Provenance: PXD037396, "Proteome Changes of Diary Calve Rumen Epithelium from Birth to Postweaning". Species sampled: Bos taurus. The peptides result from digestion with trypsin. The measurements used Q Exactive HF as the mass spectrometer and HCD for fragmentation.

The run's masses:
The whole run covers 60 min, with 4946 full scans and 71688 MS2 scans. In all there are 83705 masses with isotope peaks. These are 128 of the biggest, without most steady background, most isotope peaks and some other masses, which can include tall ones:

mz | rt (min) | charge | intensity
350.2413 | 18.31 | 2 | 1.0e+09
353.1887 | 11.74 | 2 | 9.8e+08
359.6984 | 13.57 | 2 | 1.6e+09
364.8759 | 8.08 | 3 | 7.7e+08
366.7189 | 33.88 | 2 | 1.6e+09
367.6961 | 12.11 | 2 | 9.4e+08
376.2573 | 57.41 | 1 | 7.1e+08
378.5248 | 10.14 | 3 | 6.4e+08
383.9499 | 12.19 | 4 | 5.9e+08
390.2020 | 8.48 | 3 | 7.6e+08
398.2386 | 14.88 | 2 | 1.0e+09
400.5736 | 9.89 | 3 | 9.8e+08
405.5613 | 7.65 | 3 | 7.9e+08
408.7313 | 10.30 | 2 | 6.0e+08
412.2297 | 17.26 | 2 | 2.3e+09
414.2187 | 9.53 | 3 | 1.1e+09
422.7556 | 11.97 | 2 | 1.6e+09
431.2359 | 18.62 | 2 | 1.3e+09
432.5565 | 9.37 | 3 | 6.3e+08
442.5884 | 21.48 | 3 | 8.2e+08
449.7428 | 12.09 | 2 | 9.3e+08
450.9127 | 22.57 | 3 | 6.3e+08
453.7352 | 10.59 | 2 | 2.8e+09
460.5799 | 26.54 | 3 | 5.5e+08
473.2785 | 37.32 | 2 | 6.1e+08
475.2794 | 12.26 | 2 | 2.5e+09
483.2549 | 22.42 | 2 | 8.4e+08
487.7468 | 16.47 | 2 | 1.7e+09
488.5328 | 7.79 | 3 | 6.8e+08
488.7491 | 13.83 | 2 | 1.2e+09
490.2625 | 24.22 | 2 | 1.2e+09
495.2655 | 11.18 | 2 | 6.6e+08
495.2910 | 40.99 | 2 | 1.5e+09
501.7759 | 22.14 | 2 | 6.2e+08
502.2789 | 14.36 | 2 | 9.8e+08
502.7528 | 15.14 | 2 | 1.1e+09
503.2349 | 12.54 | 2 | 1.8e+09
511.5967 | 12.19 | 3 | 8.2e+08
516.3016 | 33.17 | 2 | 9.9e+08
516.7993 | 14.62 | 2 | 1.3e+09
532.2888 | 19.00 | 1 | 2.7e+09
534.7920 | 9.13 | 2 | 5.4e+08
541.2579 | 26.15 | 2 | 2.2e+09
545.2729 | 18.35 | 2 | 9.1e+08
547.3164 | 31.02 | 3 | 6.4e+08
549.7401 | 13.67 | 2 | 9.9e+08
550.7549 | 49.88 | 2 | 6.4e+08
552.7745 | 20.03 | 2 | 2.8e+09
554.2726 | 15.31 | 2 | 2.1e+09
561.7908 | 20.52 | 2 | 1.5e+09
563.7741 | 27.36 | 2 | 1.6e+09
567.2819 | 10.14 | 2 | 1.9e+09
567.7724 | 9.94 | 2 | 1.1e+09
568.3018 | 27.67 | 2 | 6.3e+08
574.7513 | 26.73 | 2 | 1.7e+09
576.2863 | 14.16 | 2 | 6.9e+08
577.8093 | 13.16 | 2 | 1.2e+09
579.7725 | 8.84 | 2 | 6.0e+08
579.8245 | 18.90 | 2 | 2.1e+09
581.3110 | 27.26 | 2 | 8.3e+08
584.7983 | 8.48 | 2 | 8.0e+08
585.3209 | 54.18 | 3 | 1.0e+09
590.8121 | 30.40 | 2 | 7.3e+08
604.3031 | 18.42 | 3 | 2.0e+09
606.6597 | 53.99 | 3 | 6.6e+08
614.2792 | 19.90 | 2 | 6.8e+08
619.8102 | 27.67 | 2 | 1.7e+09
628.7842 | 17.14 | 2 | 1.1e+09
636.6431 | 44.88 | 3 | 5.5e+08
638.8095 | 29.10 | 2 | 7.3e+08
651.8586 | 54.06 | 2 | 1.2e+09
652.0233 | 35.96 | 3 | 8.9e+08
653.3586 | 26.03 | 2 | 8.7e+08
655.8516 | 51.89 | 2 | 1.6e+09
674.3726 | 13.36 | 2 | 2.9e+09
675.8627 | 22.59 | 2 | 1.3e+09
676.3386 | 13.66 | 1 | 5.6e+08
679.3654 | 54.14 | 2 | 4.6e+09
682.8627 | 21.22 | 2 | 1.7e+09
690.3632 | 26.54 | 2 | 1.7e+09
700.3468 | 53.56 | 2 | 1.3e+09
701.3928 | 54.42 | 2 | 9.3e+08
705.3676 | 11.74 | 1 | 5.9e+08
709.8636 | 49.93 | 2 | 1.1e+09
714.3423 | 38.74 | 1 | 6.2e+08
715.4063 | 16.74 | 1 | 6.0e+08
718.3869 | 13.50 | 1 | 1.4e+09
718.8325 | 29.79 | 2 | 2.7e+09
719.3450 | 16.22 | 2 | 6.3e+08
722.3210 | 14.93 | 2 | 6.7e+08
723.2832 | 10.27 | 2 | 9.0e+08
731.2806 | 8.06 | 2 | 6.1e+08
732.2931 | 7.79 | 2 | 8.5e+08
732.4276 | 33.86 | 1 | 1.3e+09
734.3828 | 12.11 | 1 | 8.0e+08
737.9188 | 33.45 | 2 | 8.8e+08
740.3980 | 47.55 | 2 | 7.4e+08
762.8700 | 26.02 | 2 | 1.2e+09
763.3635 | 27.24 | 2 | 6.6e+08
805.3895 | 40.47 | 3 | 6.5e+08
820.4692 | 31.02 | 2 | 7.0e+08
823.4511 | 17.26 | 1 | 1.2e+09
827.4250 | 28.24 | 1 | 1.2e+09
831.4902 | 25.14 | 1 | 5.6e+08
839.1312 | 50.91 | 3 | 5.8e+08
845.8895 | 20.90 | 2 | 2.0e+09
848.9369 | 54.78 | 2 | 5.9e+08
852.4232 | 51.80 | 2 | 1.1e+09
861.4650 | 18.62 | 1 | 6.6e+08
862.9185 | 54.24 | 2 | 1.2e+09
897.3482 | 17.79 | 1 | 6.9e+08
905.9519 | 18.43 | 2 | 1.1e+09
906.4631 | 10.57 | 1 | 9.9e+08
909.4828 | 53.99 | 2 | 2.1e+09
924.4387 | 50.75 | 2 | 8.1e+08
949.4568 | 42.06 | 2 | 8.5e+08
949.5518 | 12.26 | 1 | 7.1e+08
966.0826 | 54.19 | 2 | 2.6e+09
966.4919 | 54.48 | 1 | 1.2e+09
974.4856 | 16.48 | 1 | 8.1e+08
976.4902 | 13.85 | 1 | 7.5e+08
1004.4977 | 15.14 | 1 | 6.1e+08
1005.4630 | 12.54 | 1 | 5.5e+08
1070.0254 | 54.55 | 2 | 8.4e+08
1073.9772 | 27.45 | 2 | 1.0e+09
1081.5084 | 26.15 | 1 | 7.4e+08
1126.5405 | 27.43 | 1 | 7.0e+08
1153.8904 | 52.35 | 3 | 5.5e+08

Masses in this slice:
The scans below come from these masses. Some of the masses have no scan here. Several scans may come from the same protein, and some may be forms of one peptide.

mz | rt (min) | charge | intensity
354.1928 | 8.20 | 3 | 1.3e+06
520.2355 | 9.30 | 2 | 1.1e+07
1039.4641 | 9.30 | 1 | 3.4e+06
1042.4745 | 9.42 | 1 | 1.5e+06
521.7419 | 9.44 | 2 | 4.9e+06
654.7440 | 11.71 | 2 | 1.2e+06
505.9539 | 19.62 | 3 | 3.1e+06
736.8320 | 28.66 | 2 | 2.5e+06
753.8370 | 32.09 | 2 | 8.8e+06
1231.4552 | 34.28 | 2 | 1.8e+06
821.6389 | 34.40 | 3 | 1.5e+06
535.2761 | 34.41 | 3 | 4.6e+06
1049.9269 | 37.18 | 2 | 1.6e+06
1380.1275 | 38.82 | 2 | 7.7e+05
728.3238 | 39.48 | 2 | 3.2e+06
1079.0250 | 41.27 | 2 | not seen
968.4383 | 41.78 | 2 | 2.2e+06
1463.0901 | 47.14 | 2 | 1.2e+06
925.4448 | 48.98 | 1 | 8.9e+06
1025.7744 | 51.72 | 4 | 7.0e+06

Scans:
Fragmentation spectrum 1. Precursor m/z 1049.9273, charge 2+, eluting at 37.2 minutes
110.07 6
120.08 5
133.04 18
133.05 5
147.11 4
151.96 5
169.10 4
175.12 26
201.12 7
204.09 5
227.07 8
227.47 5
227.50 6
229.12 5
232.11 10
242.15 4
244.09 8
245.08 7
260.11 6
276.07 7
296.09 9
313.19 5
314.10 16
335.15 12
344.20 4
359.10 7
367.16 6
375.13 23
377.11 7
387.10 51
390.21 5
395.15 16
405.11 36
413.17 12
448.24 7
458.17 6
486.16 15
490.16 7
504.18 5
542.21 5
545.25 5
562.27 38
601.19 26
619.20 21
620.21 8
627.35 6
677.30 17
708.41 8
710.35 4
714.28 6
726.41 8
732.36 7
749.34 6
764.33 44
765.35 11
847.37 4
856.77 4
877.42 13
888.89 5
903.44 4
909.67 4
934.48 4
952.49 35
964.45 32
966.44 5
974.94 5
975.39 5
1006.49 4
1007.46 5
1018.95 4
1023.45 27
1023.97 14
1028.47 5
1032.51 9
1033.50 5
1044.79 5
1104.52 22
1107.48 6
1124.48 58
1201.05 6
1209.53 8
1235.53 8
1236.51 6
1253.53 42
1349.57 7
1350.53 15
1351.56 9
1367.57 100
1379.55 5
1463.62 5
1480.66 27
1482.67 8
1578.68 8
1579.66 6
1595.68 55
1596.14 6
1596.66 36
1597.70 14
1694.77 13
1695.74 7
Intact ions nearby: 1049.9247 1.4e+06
Fragment ions: y1 +R = 175.12 | y2 +C[Carbamidomethyl] = 335.15 | y3 +L = 448.24 | y4 +N = 562.27 | y5 +D = 677.30 | y6 +S = 764.33 | y7 +L = 877.42 | y8 +S = 964.45 | y9 +C[Carbamidomethyl] = 1124.48 | y10 +E = 1253.53 | y11 +N = 1367.57 | y12 +I = 1480.66 | y13 +D = 1595.68 | y14 +V = 1694.77 | b2 +ED = 245.08 | b3 +C[Carbamidomethyl] = 405.11 | b4 +V = 504.18 | b5 +D = 619.20 | b8 +INE = 975.39 | y4-NH3 = 545.25 | y9-NH3 = 1107.48 | y10-H2O = 1235.53 | y10-NH3 = 1236.51 | y11-H2O = 1349.57 | y11-NH3 = 1350.53 | y12-NH3 = 1463.62 | y13-NH3 = 1578.68 | b2-H2O = 227.07 | b3-H2O = 387.10 | b4-H2O = 486.16 | b5-H2O = 601.19 | b6-H2O = 714.28 | a3 = 377.11 | int SL = 201.12 | int C[Carbamidomethyl]V-CO = 232.11 | int NE = 244.09 | int C[Carbamidomethyl]V = 260.11 | int DC[Carbamidomethyl] = 276.07 | int DC[Carbamidomethyl]V = 375.13 | int DC[Carbamidomethyl]VD = 490.16 | immonium C(cam) = 133.04
Peptide candidates:
1. EDC[Carbamidomethyl]VDINEC[Carbamidomethyl]SLSDNLC[Carbamidomethyl]R (prob. 99%)
Source protein: Fibrillin-2 (FBN2, F1MTZ4)

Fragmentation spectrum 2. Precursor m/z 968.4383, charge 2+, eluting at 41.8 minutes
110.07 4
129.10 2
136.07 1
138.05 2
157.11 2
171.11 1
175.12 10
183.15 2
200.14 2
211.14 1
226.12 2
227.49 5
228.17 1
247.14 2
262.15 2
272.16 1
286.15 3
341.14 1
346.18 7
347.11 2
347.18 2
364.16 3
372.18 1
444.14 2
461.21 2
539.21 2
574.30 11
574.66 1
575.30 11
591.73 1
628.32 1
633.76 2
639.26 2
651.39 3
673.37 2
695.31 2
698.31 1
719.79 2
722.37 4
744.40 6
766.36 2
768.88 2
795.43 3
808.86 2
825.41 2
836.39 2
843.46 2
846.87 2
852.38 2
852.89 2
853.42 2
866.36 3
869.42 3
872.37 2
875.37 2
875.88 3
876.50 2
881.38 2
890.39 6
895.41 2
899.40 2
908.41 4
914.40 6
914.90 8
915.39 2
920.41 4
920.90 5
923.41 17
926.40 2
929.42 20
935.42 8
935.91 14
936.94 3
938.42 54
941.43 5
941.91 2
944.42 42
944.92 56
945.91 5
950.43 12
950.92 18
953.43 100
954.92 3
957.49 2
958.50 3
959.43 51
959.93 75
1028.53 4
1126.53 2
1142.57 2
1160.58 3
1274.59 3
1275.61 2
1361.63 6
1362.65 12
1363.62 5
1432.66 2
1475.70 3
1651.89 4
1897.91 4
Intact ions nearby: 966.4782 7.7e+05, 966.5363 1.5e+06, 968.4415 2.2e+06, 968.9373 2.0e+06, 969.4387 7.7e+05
Fragment ions: y1 +R = 175.12 | y3 +GN = 346.18 | y4 +D = 461.21 | y5 +I = 574.30 | y6 +V = 673.37 | y7 +A = 744.40 | y8 +V = 843.46 | y9 +N[Deamidated] = 958.50 | y11 +MA = 1160.58 | y12 +D = 1275.61 | y13 +S = 1362.65 | y14 +L = 1475.70 | y16++ +DN = 852.89 | y1-H2O = 157.11 | y11-H2O = 1142.57 | b5-NH3 = 444.14 | p-H2O++ = 959.43 | p-NH3++ = 959.93
Peptide candidates:
1. SSGDNLSDMAN[Deamidated]VAVIDGNR (prob. 80%)
Source protein: Elongator complex protein 1 (ELP1, E1BBQ3), if the peptide is right

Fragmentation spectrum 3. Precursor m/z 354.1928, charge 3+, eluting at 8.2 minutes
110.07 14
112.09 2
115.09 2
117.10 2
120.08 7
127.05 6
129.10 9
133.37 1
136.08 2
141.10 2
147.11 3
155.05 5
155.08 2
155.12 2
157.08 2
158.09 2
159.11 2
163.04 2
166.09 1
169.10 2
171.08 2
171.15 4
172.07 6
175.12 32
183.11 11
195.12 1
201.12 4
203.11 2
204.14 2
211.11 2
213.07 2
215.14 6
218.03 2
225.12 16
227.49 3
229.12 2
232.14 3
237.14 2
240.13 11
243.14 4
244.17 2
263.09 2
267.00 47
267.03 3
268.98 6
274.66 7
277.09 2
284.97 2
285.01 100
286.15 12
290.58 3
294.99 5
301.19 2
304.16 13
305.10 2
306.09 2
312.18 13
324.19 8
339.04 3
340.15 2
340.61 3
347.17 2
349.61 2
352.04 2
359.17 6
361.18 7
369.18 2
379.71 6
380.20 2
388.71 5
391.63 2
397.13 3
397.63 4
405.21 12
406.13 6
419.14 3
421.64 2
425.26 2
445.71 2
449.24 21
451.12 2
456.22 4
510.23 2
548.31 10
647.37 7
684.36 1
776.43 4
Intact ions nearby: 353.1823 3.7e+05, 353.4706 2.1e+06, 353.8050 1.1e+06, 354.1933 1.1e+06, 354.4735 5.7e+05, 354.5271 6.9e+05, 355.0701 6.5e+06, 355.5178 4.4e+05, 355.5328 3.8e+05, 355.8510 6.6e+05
Fragment ions: y1 +R = 175.12 | y2 +H = 312.18 | y3 +H = 449.24 | y3++ = 225.12 | y4 +V = 548.31 | y4++ = 274.66 | y5 +V = 647.37 | y5++ = 324.19 | y6 +E = 776.43 | y6++ = 388.71 | b2 +GN = 172.07 | y1-NH3 = 158.09 | y6-H2O++ = 379.71 | y6-NH3++ = 380.20 | b2-NH3 = 155.05 | immonium H = 110.07 | immonium R-NH3 = 112.09
Peptide candidates:
1. GNLEVVHHR (prob. 99%)
Source protein: Elongator complex protein 1 (ELP1, E1BBQ3)

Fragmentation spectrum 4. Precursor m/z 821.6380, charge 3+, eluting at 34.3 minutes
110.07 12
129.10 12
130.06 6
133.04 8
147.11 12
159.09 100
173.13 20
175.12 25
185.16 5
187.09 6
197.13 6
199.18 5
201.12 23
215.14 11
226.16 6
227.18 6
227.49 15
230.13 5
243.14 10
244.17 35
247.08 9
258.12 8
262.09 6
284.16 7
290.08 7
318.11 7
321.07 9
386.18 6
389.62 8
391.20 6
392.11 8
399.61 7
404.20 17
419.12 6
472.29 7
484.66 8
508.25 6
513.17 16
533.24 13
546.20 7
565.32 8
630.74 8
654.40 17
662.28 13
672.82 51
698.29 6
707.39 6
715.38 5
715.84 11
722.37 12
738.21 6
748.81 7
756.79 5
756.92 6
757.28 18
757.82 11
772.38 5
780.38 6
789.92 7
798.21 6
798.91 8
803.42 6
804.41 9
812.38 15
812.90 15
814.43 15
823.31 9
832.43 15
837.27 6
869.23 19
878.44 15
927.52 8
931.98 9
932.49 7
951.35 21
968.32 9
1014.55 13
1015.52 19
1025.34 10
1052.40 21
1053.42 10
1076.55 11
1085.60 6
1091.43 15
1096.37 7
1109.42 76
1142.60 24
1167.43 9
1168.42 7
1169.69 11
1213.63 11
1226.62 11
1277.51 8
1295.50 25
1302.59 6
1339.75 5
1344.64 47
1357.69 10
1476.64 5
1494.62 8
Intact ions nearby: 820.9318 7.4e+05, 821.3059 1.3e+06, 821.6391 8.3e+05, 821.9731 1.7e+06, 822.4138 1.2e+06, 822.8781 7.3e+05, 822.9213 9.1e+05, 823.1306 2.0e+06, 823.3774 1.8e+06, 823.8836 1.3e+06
Fragment ions: y1 +K = 147.11 | y2 +P = 244.17 | y3 +C[Carbamidomethyl] = 404.20 | y4 +E = 533.24 | y5 +E = 662.28 | y7 +EC[Carbamidomethyl] = 951.35 | y8 +T = 1052.40 | y9 +G = 1109.42 | y10 +W = 1295.50 | y13 +GAA = 1494.62 | b2 +MD = 247.08 | b3 +A = 318.11 | b6 +C[Carbamidomethyl]C[Carbamidomethyl]C[Carbamidomethyl] = 798.21 | b7 +A = 869.23 | b8 +V = 968.32 | b9 +G = 1025.34 | b10 +A = 1096.37 | y1-H2O = 129.10 | y2-H2O = 226.16 | y9-H2O = 1091.43 | y9-H2O++ = 546.20 | y10-H2O = 1277.51 | int GAAW = 386.18 | int AC[Carbamidomethyl]C[Carbamidomethyl] = 392.11 | int EC[Carbamidomethyl]E = 419.12 | immonium C(cam) = 133.04 | immonium W = 159.09
Peptide candidates:
1. MDAC[Carbamidomethyl]C[Carbamidomethyl]C[Carbamidomethyl]AVGAAWGTEC[Carbamidomethyl]EEC[Carbamidomethyl]PK picked at isotope +1 (prob. 99%)
Source protein: Fibrillin-2 (FBN2, F1MTZ4)

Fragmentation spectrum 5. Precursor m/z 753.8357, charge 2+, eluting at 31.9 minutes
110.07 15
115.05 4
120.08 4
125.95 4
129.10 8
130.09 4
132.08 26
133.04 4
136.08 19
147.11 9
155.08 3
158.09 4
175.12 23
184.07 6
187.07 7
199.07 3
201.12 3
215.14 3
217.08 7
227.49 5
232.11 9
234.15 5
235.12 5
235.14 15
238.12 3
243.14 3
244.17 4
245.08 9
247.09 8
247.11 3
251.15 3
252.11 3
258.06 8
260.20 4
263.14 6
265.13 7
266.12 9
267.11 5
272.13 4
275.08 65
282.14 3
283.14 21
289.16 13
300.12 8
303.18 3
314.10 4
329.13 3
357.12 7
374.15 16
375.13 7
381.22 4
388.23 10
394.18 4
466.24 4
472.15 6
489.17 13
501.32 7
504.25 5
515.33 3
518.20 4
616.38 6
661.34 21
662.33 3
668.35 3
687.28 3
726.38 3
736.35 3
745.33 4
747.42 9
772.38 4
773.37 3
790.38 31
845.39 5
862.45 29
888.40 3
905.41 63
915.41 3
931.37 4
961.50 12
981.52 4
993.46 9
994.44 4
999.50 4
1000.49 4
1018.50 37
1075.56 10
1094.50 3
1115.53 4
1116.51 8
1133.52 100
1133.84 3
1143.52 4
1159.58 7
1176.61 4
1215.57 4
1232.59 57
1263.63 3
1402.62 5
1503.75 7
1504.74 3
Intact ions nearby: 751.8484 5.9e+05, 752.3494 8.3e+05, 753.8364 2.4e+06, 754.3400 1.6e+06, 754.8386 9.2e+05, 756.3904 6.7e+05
Fragment ions: y1 +R = 175.12 | y2 +N = 289.16 | y3 +V = 388.23 | y4 +L = 501.32 | y5 +C[Carbamidomethyl] = 661.34 | y6 +E = 790.38 | y7 +D = 905.41 | y8 +I = 1018.50 | y9 +D = 1133.52 | y10 +V = 1232.59 | b2 +NC[Carbamidomethyl] = 275.08 | b3 +V = 374.15 | b4 +D = 489.17 | y1-NH3 = 158.09 | y2-NH3 = 272.13 | y6-H2O = 772.38 | y6-NH3 = 773.37 | y8-H2O = 1000.49 | y9-NH3 = 1116.51 | y10-NH3 = 1215.57 | b2-NH3 = 258.06 | b3-NH3 = 357.12 | b4-NH3 = 472.15 | a2 = 247.09 | int C[Carbamidomethyl]VD = 375.13 | immonium C(cam) = 133.04
Peptide candidates:
1. NC[Carbamidomethyl]VDIDEC[Carbamidomethyl]LVNR (prob. 99%)
Source protein: Fibrillin-2 (FBN2, F1MTZ4)
Likely also present: DESTNVDMTLVQR (2+), giving b2 = 245.08 | y2 = 303.18 | y4 = 515.33 | y5 = 616.38 | y6 = 747.42 | y7 = 862.45 | y9 = 1075.56 | y10 = 1176.61 | y11 = 1263.63

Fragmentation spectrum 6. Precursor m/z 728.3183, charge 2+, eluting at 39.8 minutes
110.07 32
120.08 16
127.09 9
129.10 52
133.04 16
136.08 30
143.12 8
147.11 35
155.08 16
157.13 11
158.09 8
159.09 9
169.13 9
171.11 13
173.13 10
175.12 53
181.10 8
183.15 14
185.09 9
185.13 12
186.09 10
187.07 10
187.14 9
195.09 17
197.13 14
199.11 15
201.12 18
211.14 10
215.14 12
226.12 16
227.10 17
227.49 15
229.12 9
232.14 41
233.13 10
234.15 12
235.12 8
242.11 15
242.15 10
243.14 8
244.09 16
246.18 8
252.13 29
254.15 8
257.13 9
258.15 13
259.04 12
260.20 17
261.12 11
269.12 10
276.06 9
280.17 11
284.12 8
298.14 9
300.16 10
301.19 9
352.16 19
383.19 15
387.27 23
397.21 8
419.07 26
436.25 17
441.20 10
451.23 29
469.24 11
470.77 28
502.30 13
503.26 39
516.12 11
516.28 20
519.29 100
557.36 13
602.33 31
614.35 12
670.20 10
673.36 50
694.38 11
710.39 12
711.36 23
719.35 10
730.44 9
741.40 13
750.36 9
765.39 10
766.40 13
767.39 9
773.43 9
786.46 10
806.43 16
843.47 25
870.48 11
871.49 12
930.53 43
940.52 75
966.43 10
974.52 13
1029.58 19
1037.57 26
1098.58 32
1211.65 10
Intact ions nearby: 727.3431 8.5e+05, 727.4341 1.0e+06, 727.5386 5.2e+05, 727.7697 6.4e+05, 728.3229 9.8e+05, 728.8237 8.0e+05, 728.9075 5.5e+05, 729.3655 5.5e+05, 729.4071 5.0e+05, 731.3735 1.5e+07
Fragment ions: y1 +R = 175.12 | y2 +G = 232.14 | y5 +GVD = 503.26 | y6 +V = 602.33 | y7 +A = 673.36 | y9 +GL = 843.47 | y10 +P = 940.52 | y10++ = 470.77 | y11 +P = 1037.57 | y11++ = 519.29 | b2 +C[Pyro-carbamidomethyl]D = 259.04 | b3 +C[Carbamidomethyl] = 419.07 | b4 +P = 516.12 | b6 +PG = 670.20 | y1-NH3 = 158.09 | int GLA = 242.15 | int PPG = 252.13 | immonium C(cam) = 133.04
Peptide candidates:
1. C[Pyro-carbamidomethyl]DC[Carbamidomethyl]PPGLAVGVDGR (prob. 75%)
Source protein: Fibrillin-2 (FBN2, F1MTZ4), if the peptide is right

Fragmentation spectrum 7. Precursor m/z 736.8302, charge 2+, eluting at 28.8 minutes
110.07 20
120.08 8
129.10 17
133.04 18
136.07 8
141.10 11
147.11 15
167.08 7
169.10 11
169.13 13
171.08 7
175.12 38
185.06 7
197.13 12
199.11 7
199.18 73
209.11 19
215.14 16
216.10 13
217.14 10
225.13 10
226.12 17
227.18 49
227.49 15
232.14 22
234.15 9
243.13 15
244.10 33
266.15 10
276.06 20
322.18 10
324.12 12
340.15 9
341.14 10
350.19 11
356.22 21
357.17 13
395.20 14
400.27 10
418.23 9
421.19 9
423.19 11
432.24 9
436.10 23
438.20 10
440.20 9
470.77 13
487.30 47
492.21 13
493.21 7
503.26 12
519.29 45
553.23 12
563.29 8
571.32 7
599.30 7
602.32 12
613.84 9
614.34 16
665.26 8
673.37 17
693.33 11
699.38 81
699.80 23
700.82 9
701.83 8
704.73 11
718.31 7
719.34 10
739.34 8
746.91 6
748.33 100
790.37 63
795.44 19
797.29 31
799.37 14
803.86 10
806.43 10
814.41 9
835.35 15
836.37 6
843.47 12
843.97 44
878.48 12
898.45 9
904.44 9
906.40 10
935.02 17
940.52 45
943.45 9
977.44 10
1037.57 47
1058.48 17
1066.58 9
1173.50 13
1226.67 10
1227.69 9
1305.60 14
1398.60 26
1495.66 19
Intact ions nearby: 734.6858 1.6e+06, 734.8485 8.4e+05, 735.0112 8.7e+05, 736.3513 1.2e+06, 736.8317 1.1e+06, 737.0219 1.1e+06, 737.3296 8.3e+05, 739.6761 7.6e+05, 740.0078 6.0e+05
Fragment ions: y1 +R = 175.12 | y2 +G = 232.14 | y5 +GVD = 503.26 | y6 +V = 602.32 | y7 +A = 673.37 | y9 +GL = 843.47 | y10 +P = 940.52 | y10++ = 470.77 | y11 +P = 1037.57 | y11++ = 519.29 | y12++ +C[Carbamidomethyl] = 599.30 | b2 +C[Carbamidomethyl]D = 276.06 | b3 +C[Carbamidomethyl] = 436.10 | a1 = 133.04
Peptide candidates:
1. C[Carbamidomethyl]DC[Carbamidomethyl]PPGLAVGVDGR (prob. 99%)
Source protein: Fibrillin-2 (FBN2, F1MTZ4)
Likely also present: LLELDQPPQDDEDPDSPKR (3+), giving b2 = 227.18 | b3 = 356.22 | y3 = 400.27 | y4 = 487.30 | y6 = 699.38 | y7 = 814.41 | y8 = 943.45 | y9 = 1058.48 | y10 = 1173.50 | y12 = 1398.60 | y13 = 1495.66

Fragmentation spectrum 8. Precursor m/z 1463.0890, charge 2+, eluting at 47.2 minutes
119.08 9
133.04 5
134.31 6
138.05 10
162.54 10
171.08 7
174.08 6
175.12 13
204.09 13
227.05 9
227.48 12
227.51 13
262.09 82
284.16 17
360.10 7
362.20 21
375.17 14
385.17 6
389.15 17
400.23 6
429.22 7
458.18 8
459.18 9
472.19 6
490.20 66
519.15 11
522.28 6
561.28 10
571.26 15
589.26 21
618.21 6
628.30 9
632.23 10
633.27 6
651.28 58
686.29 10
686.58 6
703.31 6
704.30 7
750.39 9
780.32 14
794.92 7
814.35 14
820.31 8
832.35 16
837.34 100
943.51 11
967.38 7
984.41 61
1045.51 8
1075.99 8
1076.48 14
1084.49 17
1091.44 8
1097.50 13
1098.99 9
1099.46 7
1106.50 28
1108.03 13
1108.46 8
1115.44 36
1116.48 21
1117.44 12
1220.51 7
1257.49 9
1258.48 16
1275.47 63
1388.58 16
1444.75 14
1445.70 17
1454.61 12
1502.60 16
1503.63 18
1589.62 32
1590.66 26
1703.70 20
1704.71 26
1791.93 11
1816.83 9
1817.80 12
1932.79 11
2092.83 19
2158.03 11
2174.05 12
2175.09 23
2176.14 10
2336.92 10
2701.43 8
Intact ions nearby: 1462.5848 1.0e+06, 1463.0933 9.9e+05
Fragment ions: y3 +NTK = 362.20 | y5 +C[Carbamidomethyl]E = 651.28 | y6 +E = 780.32 | y7 +G = 837.34 | y8 +F = 984.41 | y9 +M = 1115.44 | y10 +C[Carbamidomethyl] = 1275.47 | y11 +I = 1388.58 | y12 +N = 1502.60 | y13 +S = 1589.62 | y14 +N = 1703.70 | b2 +TC[Carbamidomethyl] = 262.09 | b3 +I = 375.17 | b4 +D = 490.20 | b5 +V = 589.26 | b6 +N = 703.31 | b7 +E = 832.35 | b10 +C[Carbamidomethyl]DL = 1220.51 | y5-H2O = 633.27 | y7-NH3 = 820.31 | y8-NH3 = 967.38 | y10-H2O = 1257.49 | b4-H2O = 472.19 | b5-H2O = 571.26 | b6-NH3 = 686.29 | b7-H2O = 814.35 | int C[Carbamidomethyl]ID = 389.15 | int NEC[Carbamidomethyl]D = 519.15 | y14 M+1 = 1704.71
Peptide candidates:
1. TC[Carbamidomethyl]IDVNEC[Carbamidomethyl]DLNSNIC[Carbamidomethyl]MFGEC[Carbamidomethyl]ENTK picked at isotope +2 (prob. 90%)
2. TC[Carbamidomethyl]IDVNEC[Carbamidomethyl]DLN[Deamidated]SNIC[Carbamidomethyl]MFGEC[Carbamidomethyl]ENTK picked at isotope +1 (prob. 10%)
A deamidated peptide is hard to tell from a heavier isotope of the unmodified one.
Source protein: Fibrillin-2 (FBN2, F1MTZ4)

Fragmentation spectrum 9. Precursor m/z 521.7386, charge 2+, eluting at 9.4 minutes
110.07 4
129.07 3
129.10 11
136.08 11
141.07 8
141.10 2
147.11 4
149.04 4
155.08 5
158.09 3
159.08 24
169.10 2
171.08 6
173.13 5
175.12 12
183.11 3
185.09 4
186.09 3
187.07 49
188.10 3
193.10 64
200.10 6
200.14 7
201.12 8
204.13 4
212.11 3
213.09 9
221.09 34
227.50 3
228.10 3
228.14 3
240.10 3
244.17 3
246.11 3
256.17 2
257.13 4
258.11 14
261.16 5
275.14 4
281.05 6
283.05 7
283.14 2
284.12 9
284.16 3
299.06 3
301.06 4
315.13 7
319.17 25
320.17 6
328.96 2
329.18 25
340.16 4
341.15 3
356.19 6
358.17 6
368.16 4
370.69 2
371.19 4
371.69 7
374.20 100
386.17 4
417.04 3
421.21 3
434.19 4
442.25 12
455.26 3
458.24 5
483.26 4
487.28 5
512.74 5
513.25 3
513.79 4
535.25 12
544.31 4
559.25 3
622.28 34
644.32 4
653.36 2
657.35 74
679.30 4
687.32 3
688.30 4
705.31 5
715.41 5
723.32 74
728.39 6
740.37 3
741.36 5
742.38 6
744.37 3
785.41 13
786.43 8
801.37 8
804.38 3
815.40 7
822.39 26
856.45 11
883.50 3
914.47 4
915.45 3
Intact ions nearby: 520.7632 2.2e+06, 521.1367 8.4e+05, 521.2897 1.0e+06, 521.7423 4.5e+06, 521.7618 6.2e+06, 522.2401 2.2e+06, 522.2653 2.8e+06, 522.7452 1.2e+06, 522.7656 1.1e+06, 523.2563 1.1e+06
Fragment ions: y1 +R = 175.12 | y3 +GS = 319.17 | y5 +TD = 535.25 | y6 +S = 622.28 | y7 +T = 723.32 | y8 +V = 822.39 | b2 +GY = 221.09 | b4 +VT = 421.21 | y1-NH3 = 158.09 | y7-H2O = 705.31 | y8-H2O = 804.38 | a2 = 193.10 | p-H2O++ = 512.74 | immonium Y = 136.08
Peptide candidates:
1. GYVTSTDGSR (prob. 90%)
Source protein: Fibrillin-2 (FBN2, F1MTZ4)

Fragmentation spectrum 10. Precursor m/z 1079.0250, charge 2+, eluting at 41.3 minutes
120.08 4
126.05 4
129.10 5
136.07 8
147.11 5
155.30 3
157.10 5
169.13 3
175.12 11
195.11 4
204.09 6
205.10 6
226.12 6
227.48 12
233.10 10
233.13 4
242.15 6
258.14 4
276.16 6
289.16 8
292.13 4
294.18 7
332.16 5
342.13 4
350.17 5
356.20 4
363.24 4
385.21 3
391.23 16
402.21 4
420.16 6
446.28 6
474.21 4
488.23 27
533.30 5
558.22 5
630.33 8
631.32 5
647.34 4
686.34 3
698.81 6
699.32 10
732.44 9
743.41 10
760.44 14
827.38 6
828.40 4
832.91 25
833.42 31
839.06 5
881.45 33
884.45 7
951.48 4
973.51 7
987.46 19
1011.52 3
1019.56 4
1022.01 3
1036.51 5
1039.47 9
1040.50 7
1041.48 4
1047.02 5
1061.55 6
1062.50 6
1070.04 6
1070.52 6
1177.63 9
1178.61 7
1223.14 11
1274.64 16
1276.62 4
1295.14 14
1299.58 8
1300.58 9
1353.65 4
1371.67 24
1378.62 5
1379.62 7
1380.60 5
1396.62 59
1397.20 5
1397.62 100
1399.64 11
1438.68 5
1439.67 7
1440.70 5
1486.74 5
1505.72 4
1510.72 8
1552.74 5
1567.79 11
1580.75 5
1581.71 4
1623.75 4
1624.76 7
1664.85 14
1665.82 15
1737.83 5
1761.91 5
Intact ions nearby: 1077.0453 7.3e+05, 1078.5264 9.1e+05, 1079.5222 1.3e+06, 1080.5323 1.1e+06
Fragment ions: y1 +K = 147.11 | y2 +E = 276.16 | y4 +PD = 488.23 | y9 = 987.46 | y13 = 1371.67 | y13++ = 686.34 | y15 +PV = 1567.79 | y16 +P = 1664.85 | y16++ = 832.91 | y17 +P = 1761.91 | y17++ = 881.45 | b2 +TM = 233.10 | y1-H2O = 129.10 | y2-H2O = 258.14 | y13-H2O = 1353.65 | a2 = 205.10 | p-H2O++ = 1070.04 | p-NH3++ = 1070.52 | int PPV = 294.18 | int PDE = 342.13 | int PPPV = 391.23 | immonium Y = 136.07 | y16++ M+1 = 833.42
Peptide candidates:
1. TMYPPPVPSTVPLSSDPDEK (prob. 90%)
Source protein: Elongator complex protein 1 (ELP1, E1BBQ3)

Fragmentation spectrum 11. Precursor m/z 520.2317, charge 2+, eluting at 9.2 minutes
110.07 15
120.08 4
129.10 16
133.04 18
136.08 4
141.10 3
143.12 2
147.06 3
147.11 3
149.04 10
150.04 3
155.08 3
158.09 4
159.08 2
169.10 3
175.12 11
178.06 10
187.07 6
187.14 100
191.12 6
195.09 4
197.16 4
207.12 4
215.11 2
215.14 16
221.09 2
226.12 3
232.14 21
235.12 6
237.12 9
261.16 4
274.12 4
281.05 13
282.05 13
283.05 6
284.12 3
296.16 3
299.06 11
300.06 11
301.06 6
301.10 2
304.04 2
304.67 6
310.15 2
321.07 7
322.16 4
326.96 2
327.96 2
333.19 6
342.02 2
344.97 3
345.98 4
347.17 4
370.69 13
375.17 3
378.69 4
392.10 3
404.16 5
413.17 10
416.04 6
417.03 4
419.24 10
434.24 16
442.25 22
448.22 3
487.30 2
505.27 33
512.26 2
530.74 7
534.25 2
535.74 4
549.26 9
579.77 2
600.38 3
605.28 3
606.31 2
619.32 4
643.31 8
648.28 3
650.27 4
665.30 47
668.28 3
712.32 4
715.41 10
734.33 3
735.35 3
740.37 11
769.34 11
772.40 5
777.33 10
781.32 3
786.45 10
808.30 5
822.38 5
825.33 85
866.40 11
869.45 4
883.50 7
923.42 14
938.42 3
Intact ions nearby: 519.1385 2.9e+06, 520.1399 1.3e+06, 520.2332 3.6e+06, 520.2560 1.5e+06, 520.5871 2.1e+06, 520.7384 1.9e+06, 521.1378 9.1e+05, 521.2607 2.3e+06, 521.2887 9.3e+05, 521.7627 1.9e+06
Fragment ions: y1 +R = 175.12 | y2 +G = 232.14 | y3 +T = 333.19 | y4 +T = 434.24 | y5 +A = 505.27 | y6 +C[Carbamidomethyl] = 665.30 | y7 +C[Carbamidomethyl] = 825.33 | y7++ = 413.17 | y8 +L = 938.42 | b2 +TL = 215.14 | b3 +C[Carbamidomethyl] = 375.17 | y1-NH3 = 158.09 | y2-NH3 = 215.11 | y6-NH3 = 648.28 | y7-NH3 = 808.30 | y7-H2O++ = 404.16 | a2 = 187.14 | a3 = 347.17 | int TG = 159.08 | int LC[Carbamidomethyl] = 274.12 | int C[Carbamidomethyl]C[Carbamidomethyl] = 321.07 | int C[Carbamidomethyl]C[Carbamidomethyl]A = 392.10 | immonium C(cam) = 133.04
Peptide candidates:
1. TLC[Carbamidomethyl]C[Carbamidomethyl]ATTGR (prob. 90%)
Source protein: Fibrillin-2 (FBN2, F1MTZ4)
Likely also present: KIC[Carbamidomethyl]PHGPGYTTDGR (3+), giving y5 = 549.26 | y6 = 712.32 | y7 = 769.34 | y8 = 866.40 | y9 = 923.42

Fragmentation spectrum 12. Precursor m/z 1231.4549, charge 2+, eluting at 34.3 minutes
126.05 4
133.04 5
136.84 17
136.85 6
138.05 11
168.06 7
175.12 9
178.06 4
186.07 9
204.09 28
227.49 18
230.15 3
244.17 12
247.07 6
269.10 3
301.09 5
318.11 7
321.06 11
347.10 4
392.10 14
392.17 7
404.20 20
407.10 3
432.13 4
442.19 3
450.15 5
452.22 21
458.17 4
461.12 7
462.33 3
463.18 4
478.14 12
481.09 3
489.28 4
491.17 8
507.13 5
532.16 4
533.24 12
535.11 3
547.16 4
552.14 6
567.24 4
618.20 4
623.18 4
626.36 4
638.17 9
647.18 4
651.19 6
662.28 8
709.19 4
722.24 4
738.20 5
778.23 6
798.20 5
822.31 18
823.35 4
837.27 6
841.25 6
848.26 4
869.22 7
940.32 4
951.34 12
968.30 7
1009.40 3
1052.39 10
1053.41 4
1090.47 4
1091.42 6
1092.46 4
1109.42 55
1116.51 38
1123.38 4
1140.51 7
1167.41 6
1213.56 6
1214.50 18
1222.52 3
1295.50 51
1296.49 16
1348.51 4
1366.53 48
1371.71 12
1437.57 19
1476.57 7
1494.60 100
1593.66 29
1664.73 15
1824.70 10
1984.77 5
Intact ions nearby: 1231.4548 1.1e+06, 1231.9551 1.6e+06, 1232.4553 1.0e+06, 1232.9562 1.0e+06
Fragment ions: y2 +PK = 244.17 | y3 +C[Carbamidomethyl] = 404.20 | y4 +E = 533.24 | y5 +E = 662.28 | y6 +C[Carbamidomethyl] = 822.31 | y7 +E = 951.34 | y8 +T = 1052.39 | y9 +G = 1109.42 | y10 +W = 1295.50 | y11 +A = 1366.53 | y12 +A = 1437.57 | y13 +G = 1494.60 | y14 +V = 1593.66 | y15 +A = 1664.73 | y16 +C[Carbamidomethyl] = 1824.70 | y17 +C[Carbamidomethyl] = 1984.77 | b2 +MD = 247.07 | b3 +A = 318.11 | b4 +C[Carbamidomethyl] = 478.14 | b5 +C[Carbamidomethyl] = 638.17 | b6 +C[Carbamidomethyl] = 798.20 | b8 +AV = 968.30 | b11 +GAA = 1167.41 | y9-H2O = 1091.42 | y11-H2O = 1348.51 | y13-H2O = 1476.57 | a4 = 450.15 | int C[Carbamidomethyl]C[Carbamidomethyl] = 321.06 | int DAC[Carbamidomethyl] = 347.10 | int C[Carbamidomethyl]C[Carbamidomethyl]AV = 491.17 | int DAC[Carbamidomethyl]C[Carbamidomethyl] = 507.13 | int AC[Carbamidomethyl]C[Carbamidomethyl]C[Carbamidomethyl] = 552.14 | immonium C(cam) = 133.04
Peptide candidates:
1. MDAC[Carbamidomethyl]C[Carbamidomethyl]C[Carbamidomethyl]AVGAAWGTEC[Carbamidomethyl]EEC[Carbamidomethyl]PK (prob. 99%)
Source protein: Fibrillin-2 (FBN2, F1MTZ4)

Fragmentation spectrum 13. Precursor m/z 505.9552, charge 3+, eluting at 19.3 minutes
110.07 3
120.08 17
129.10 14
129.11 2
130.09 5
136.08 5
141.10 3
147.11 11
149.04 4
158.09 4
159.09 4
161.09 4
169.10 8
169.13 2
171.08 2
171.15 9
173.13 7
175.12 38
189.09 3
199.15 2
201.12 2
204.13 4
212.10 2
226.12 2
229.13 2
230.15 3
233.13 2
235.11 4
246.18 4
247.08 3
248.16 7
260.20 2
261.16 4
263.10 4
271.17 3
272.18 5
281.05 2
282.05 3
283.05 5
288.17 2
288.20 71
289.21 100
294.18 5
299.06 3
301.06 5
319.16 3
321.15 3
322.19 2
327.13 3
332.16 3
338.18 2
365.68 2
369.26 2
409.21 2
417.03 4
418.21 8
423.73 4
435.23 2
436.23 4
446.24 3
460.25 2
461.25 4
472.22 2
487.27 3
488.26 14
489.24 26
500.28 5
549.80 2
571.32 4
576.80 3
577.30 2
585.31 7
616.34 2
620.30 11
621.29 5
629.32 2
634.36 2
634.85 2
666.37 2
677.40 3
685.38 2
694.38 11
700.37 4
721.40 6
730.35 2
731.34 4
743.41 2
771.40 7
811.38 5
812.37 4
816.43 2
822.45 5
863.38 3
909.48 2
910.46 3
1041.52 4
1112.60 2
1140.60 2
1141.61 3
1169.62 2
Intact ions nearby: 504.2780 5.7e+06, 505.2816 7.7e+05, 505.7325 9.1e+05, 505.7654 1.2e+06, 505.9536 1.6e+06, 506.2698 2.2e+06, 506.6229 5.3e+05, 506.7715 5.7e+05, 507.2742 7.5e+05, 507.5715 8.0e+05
Fragment ions: y1 +K = 147.11 | y2 +T = 248.16 | y11++ = 616.34 | y13++ +GV = 694.38 | b10++ = 549.80 | b11 +A = 1169.62 | b11++ = 585.31 | b12++ +V = 634.85 | b13++ +T = 685.38 | y1-H2O = 129.10 | y1-NH3 = 130.09 | y2-H2O = 230.15 | y4-NH3++ = 201.12 | b2-NH3 = 169.10 | b11-NH3++ = 576.80 | p-NH3+++ = 500.28 | immonium F = 120.08 | immonium R = 129.11
Peptide candidates:
1. KGVC[Carbamidomethyl]VRPFPGAVTK (prob. 90%)
Source protein: Fibrillin-2 (FBN2, F1MTZ4)

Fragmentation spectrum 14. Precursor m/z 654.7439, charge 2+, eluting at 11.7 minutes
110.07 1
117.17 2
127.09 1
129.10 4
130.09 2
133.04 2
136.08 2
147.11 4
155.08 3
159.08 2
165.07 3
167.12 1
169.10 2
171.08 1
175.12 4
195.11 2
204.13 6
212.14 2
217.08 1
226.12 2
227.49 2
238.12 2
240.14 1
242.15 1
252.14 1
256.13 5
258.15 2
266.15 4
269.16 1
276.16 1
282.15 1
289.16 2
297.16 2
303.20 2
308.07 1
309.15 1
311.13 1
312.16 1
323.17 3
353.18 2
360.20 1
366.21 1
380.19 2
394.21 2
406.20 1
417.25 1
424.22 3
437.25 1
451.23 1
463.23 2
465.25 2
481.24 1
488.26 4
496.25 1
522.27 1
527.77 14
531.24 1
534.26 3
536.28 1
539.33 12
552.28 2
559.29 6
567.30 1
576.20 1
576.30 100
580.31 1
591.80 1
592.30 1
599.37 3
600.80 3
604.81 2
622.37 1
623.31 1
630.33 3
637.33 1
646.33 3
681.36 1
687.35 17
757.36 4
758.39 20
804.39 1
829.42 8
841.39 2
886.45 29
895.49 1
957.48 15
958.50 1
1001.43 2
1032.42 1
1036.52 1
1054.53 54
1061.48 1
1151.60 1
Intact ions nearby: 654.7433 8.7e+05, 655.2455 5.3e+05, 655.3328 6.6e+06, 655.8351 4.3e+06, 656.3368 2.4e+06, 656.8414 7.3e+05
Fragment ions: y1 +K = 147.11 | y2 +G = 204.13 | y3 +V = 303.20 | y4 +N = 417.25 | y5 +Y = 580.31 | y6 +T = 681.36 | y7 +C[Carbamidomethyl] = 841.39 | b2 +M[Oxidation]C[Carbamidomethyl] = 308.07 | y1-H2O = 129.10 | y1-NH3 = 130.09 | y5-NH3++ = 282.15 | immonium C(cam) = 133.04 | immonium Y = 136.08
Peptide candidates:
1. M[Oxidation]C[Carbamidomethyl]C[Carbamidomethyl]C[Carbamidomethyl]TYNVGK (prob. 90%)
Source protein: Fibrillin-2 (FBN2, F1MTZ4)

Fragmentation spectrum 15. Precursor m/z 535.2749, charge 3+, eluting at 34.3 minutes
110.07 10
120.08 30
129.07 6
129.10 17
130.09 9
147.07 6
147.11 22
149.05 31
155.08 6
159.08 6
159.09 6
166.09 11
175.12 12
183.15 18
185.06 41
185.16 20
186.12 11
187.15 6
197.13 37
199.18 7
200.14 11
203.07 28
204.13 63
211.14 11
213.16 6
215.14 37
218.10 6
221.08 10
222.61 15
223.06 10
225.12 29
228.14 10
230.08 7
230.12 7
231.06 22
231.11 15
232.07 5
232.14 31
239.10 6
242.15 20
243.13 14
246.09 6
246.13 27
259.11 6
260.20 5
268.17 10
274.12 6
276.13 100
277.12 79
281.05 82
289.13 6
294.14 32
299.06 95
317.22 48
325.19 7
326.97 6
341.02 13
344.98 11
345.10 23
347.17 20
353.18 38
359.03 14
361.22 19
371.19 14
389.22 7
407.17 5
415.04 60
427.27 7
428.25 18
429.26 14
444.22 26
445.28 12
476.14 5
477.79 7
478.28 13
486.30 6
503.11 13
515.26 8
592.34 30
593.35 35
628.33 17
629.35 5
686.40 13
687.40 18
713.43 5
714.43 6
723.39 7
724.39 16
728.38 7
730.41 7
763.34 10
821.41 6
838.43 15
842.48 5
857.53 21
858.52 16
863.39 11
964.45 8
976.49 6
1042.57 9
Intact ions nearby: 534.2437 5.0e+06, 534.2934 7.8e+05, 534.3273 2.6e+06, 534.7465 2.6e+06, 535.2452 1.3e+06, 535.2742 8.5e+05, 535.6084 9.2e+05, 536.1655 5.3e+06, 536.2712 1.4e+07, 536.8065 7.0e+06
Fragment ions: y1 +R = 175.12 | y2 +G = 232.14 | y3 +N[Deamidated] = 347.17 | y4 +P = 444.22 | y4++ = 222.61 | y5 +A = 515.26 | y6 +L = 628.33 | y10 = 1042.57 | b2 +C[Carbamidomethyl]I = 274.12 | b7 = 863.39 | b8 +I = 976.49 | y7-NH3 = 724.39 | a2 = 246.13 | immonium F = 120.08
Peptide candidates:
1. C[Carbamidomethyl]IC[Carbamidomethyl]KPGFILAPN[Deamidated]GR (prob. 90%)
Source protein: Fibrillin-2 (FBN2, F1MTZ4)

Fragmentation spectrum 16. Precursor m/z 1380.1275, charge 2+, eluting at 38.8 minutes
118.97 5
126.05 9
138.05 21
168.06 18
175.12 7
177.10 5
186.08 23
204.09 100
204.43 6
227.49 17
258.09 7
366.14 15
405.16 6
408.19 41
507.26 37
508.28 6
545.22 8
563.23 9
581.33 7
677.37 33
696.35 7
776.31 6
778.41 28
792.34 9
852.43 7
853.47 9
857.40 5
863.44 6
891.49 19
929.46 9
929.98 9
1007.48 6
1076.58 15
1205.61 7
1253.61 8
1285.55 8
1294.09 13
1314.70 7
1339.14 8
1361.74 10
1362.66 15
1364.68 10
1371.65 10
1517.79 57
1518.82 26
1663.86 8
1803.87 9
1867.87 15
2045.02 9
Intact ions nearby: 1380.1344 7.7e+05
Fragment ions: y3 +C[Carbamidomethyl]TK = 408.19 | y4 +V = 507.26 | y6 +GI = 677.37 | y7 +T = 778.41 | y8 +L = 891.49 | y10 +GQ = 1076.58 | y12 +C[Carbamidomethyl]Q = 1364.68 | y16 = 1867.87 | b5 = 563.23 | b7 +TQ = 792.34 | b5-H2O = 545.22
Peptide candidates:
1. TGPC[Carbamidomethyl]FTQVNNQM[Oxidation]C[Carbamidomethyl]QGQLTGIVC[Carbamidomethyl]TK picked at isotope +1 (prob. 90%)
Source protein: Fibrillin-2 (FBN2, F1MTZ4)

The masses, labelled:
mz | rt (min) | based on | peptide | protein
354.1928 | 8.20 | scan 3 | GNLEVVHHR | ELP1
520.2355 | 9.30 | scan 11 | TLC[Carbamidomethyl]C[Carbamidomethyl]ATTGR | FBN2
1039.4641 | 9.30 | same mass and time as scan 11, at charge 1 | TLC[Carbamidomethyl]C[Carbamidomethyl]ATTGR | FBN2
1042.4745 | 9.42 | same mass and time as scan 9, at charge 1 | GYVTSTDGSR | FBN2
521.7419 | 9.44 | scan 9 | GYVTSTDGSR | FBN2
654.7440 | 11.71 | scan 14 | M[Oxidation]C[Carbamidomethyl]C[Carbamidomethyl]C[Carbamidomethyl]TYNVGK | FBN2
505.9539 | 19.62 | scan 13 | KGVC[Carbamidomethyl]VRPFPGAVTK | FBN2
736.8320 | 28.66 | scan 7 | C[Carbamidomethyl]DC[Carbamidomethyl]PPGLAVGVDGR | FBN2
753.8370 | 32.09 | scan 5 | NC[Carbamidomethyl]VDIDEC[Carbamidomethyl]LVNR | FBN2
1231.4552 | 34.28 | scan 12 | MDAC[Carbamidomethyl]C[Carbamidomethyl]C[Carbamidomethyl]AVGAAWGTEC[Carbamidomethyl]EEC[Carbamidomethyl]PK | FBN2
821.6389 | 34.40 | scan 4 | MDAC[Carbamidomethyl]C[Carbamidomethyl]C[Carbamidomethyl]AVGAAWGTEC[Carbamidomethyl]EEC[Carbamidomethyl]PK picked at isotope +1 | FBN2
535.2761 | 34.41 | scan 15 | C[Carbamidomethyl]IC[Carbamidomethyl]KPGFILAPN[Deamidated]GR | FBN2
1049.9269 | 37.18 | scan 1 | EDC[Carbamidomethyl]VDINEC[Carbamidomethyl]SLSDNLC[Carbamidomethyl]R | FBN2
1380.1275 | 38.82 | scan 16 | TGPC[Carbamidomethyl]FTQVNNQM[Oxidation]C[Carbamidomethyl]QGQLTGIVC[Carbamidomethyl]TK picked at isotope +1 | FBN2
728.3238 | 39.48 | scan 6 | C[Pyro-carbamidomethyl]DC[Carbamidomethyl]PPGLAVGVDGR (uncertain) | FBN2, if the peptide is right
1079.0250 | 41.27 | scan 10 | TMYPPPVPSTVPLSSDPDEK | ELP1
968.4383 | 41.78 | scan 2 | SSGDNLSDMAN[Deamidated]VAVIDGNR (uncertain) | ELP1, if the peptide is right
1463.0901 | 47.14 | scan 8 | TC[Carbamidomethyl]IDVNEC[Carbamidomethyl]DLNSNIC[Carbamidomethyl]MFGEC[Carbamidomethyl]ENTK picked at isotope +2 | FBN2
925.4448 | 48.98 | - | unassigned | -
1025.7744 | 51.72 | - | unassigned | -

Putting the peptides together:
- Scans 1, 4, 5, 7, 8, 9, 11, 12, 13, 14, 15 and 16: 11 peptides of Fibrillin-2 (FBN2, F1MTZ4). These scans cover residues 213-245, 348-357, 641-654, 682-695, 712-725, 807-818, 1022-1042, 1196-1212, 1322-1345 and 1761-1770 of its 2912 residues. Scan 6 may belong here too.
- Scans 3 and 10: 2 peptides of Elongator complex protein 1 (ELP1, E1BBQ3). These scans cover residues 714-722 and 795-814 of its 1344 residues. Scan 2 may belong here too.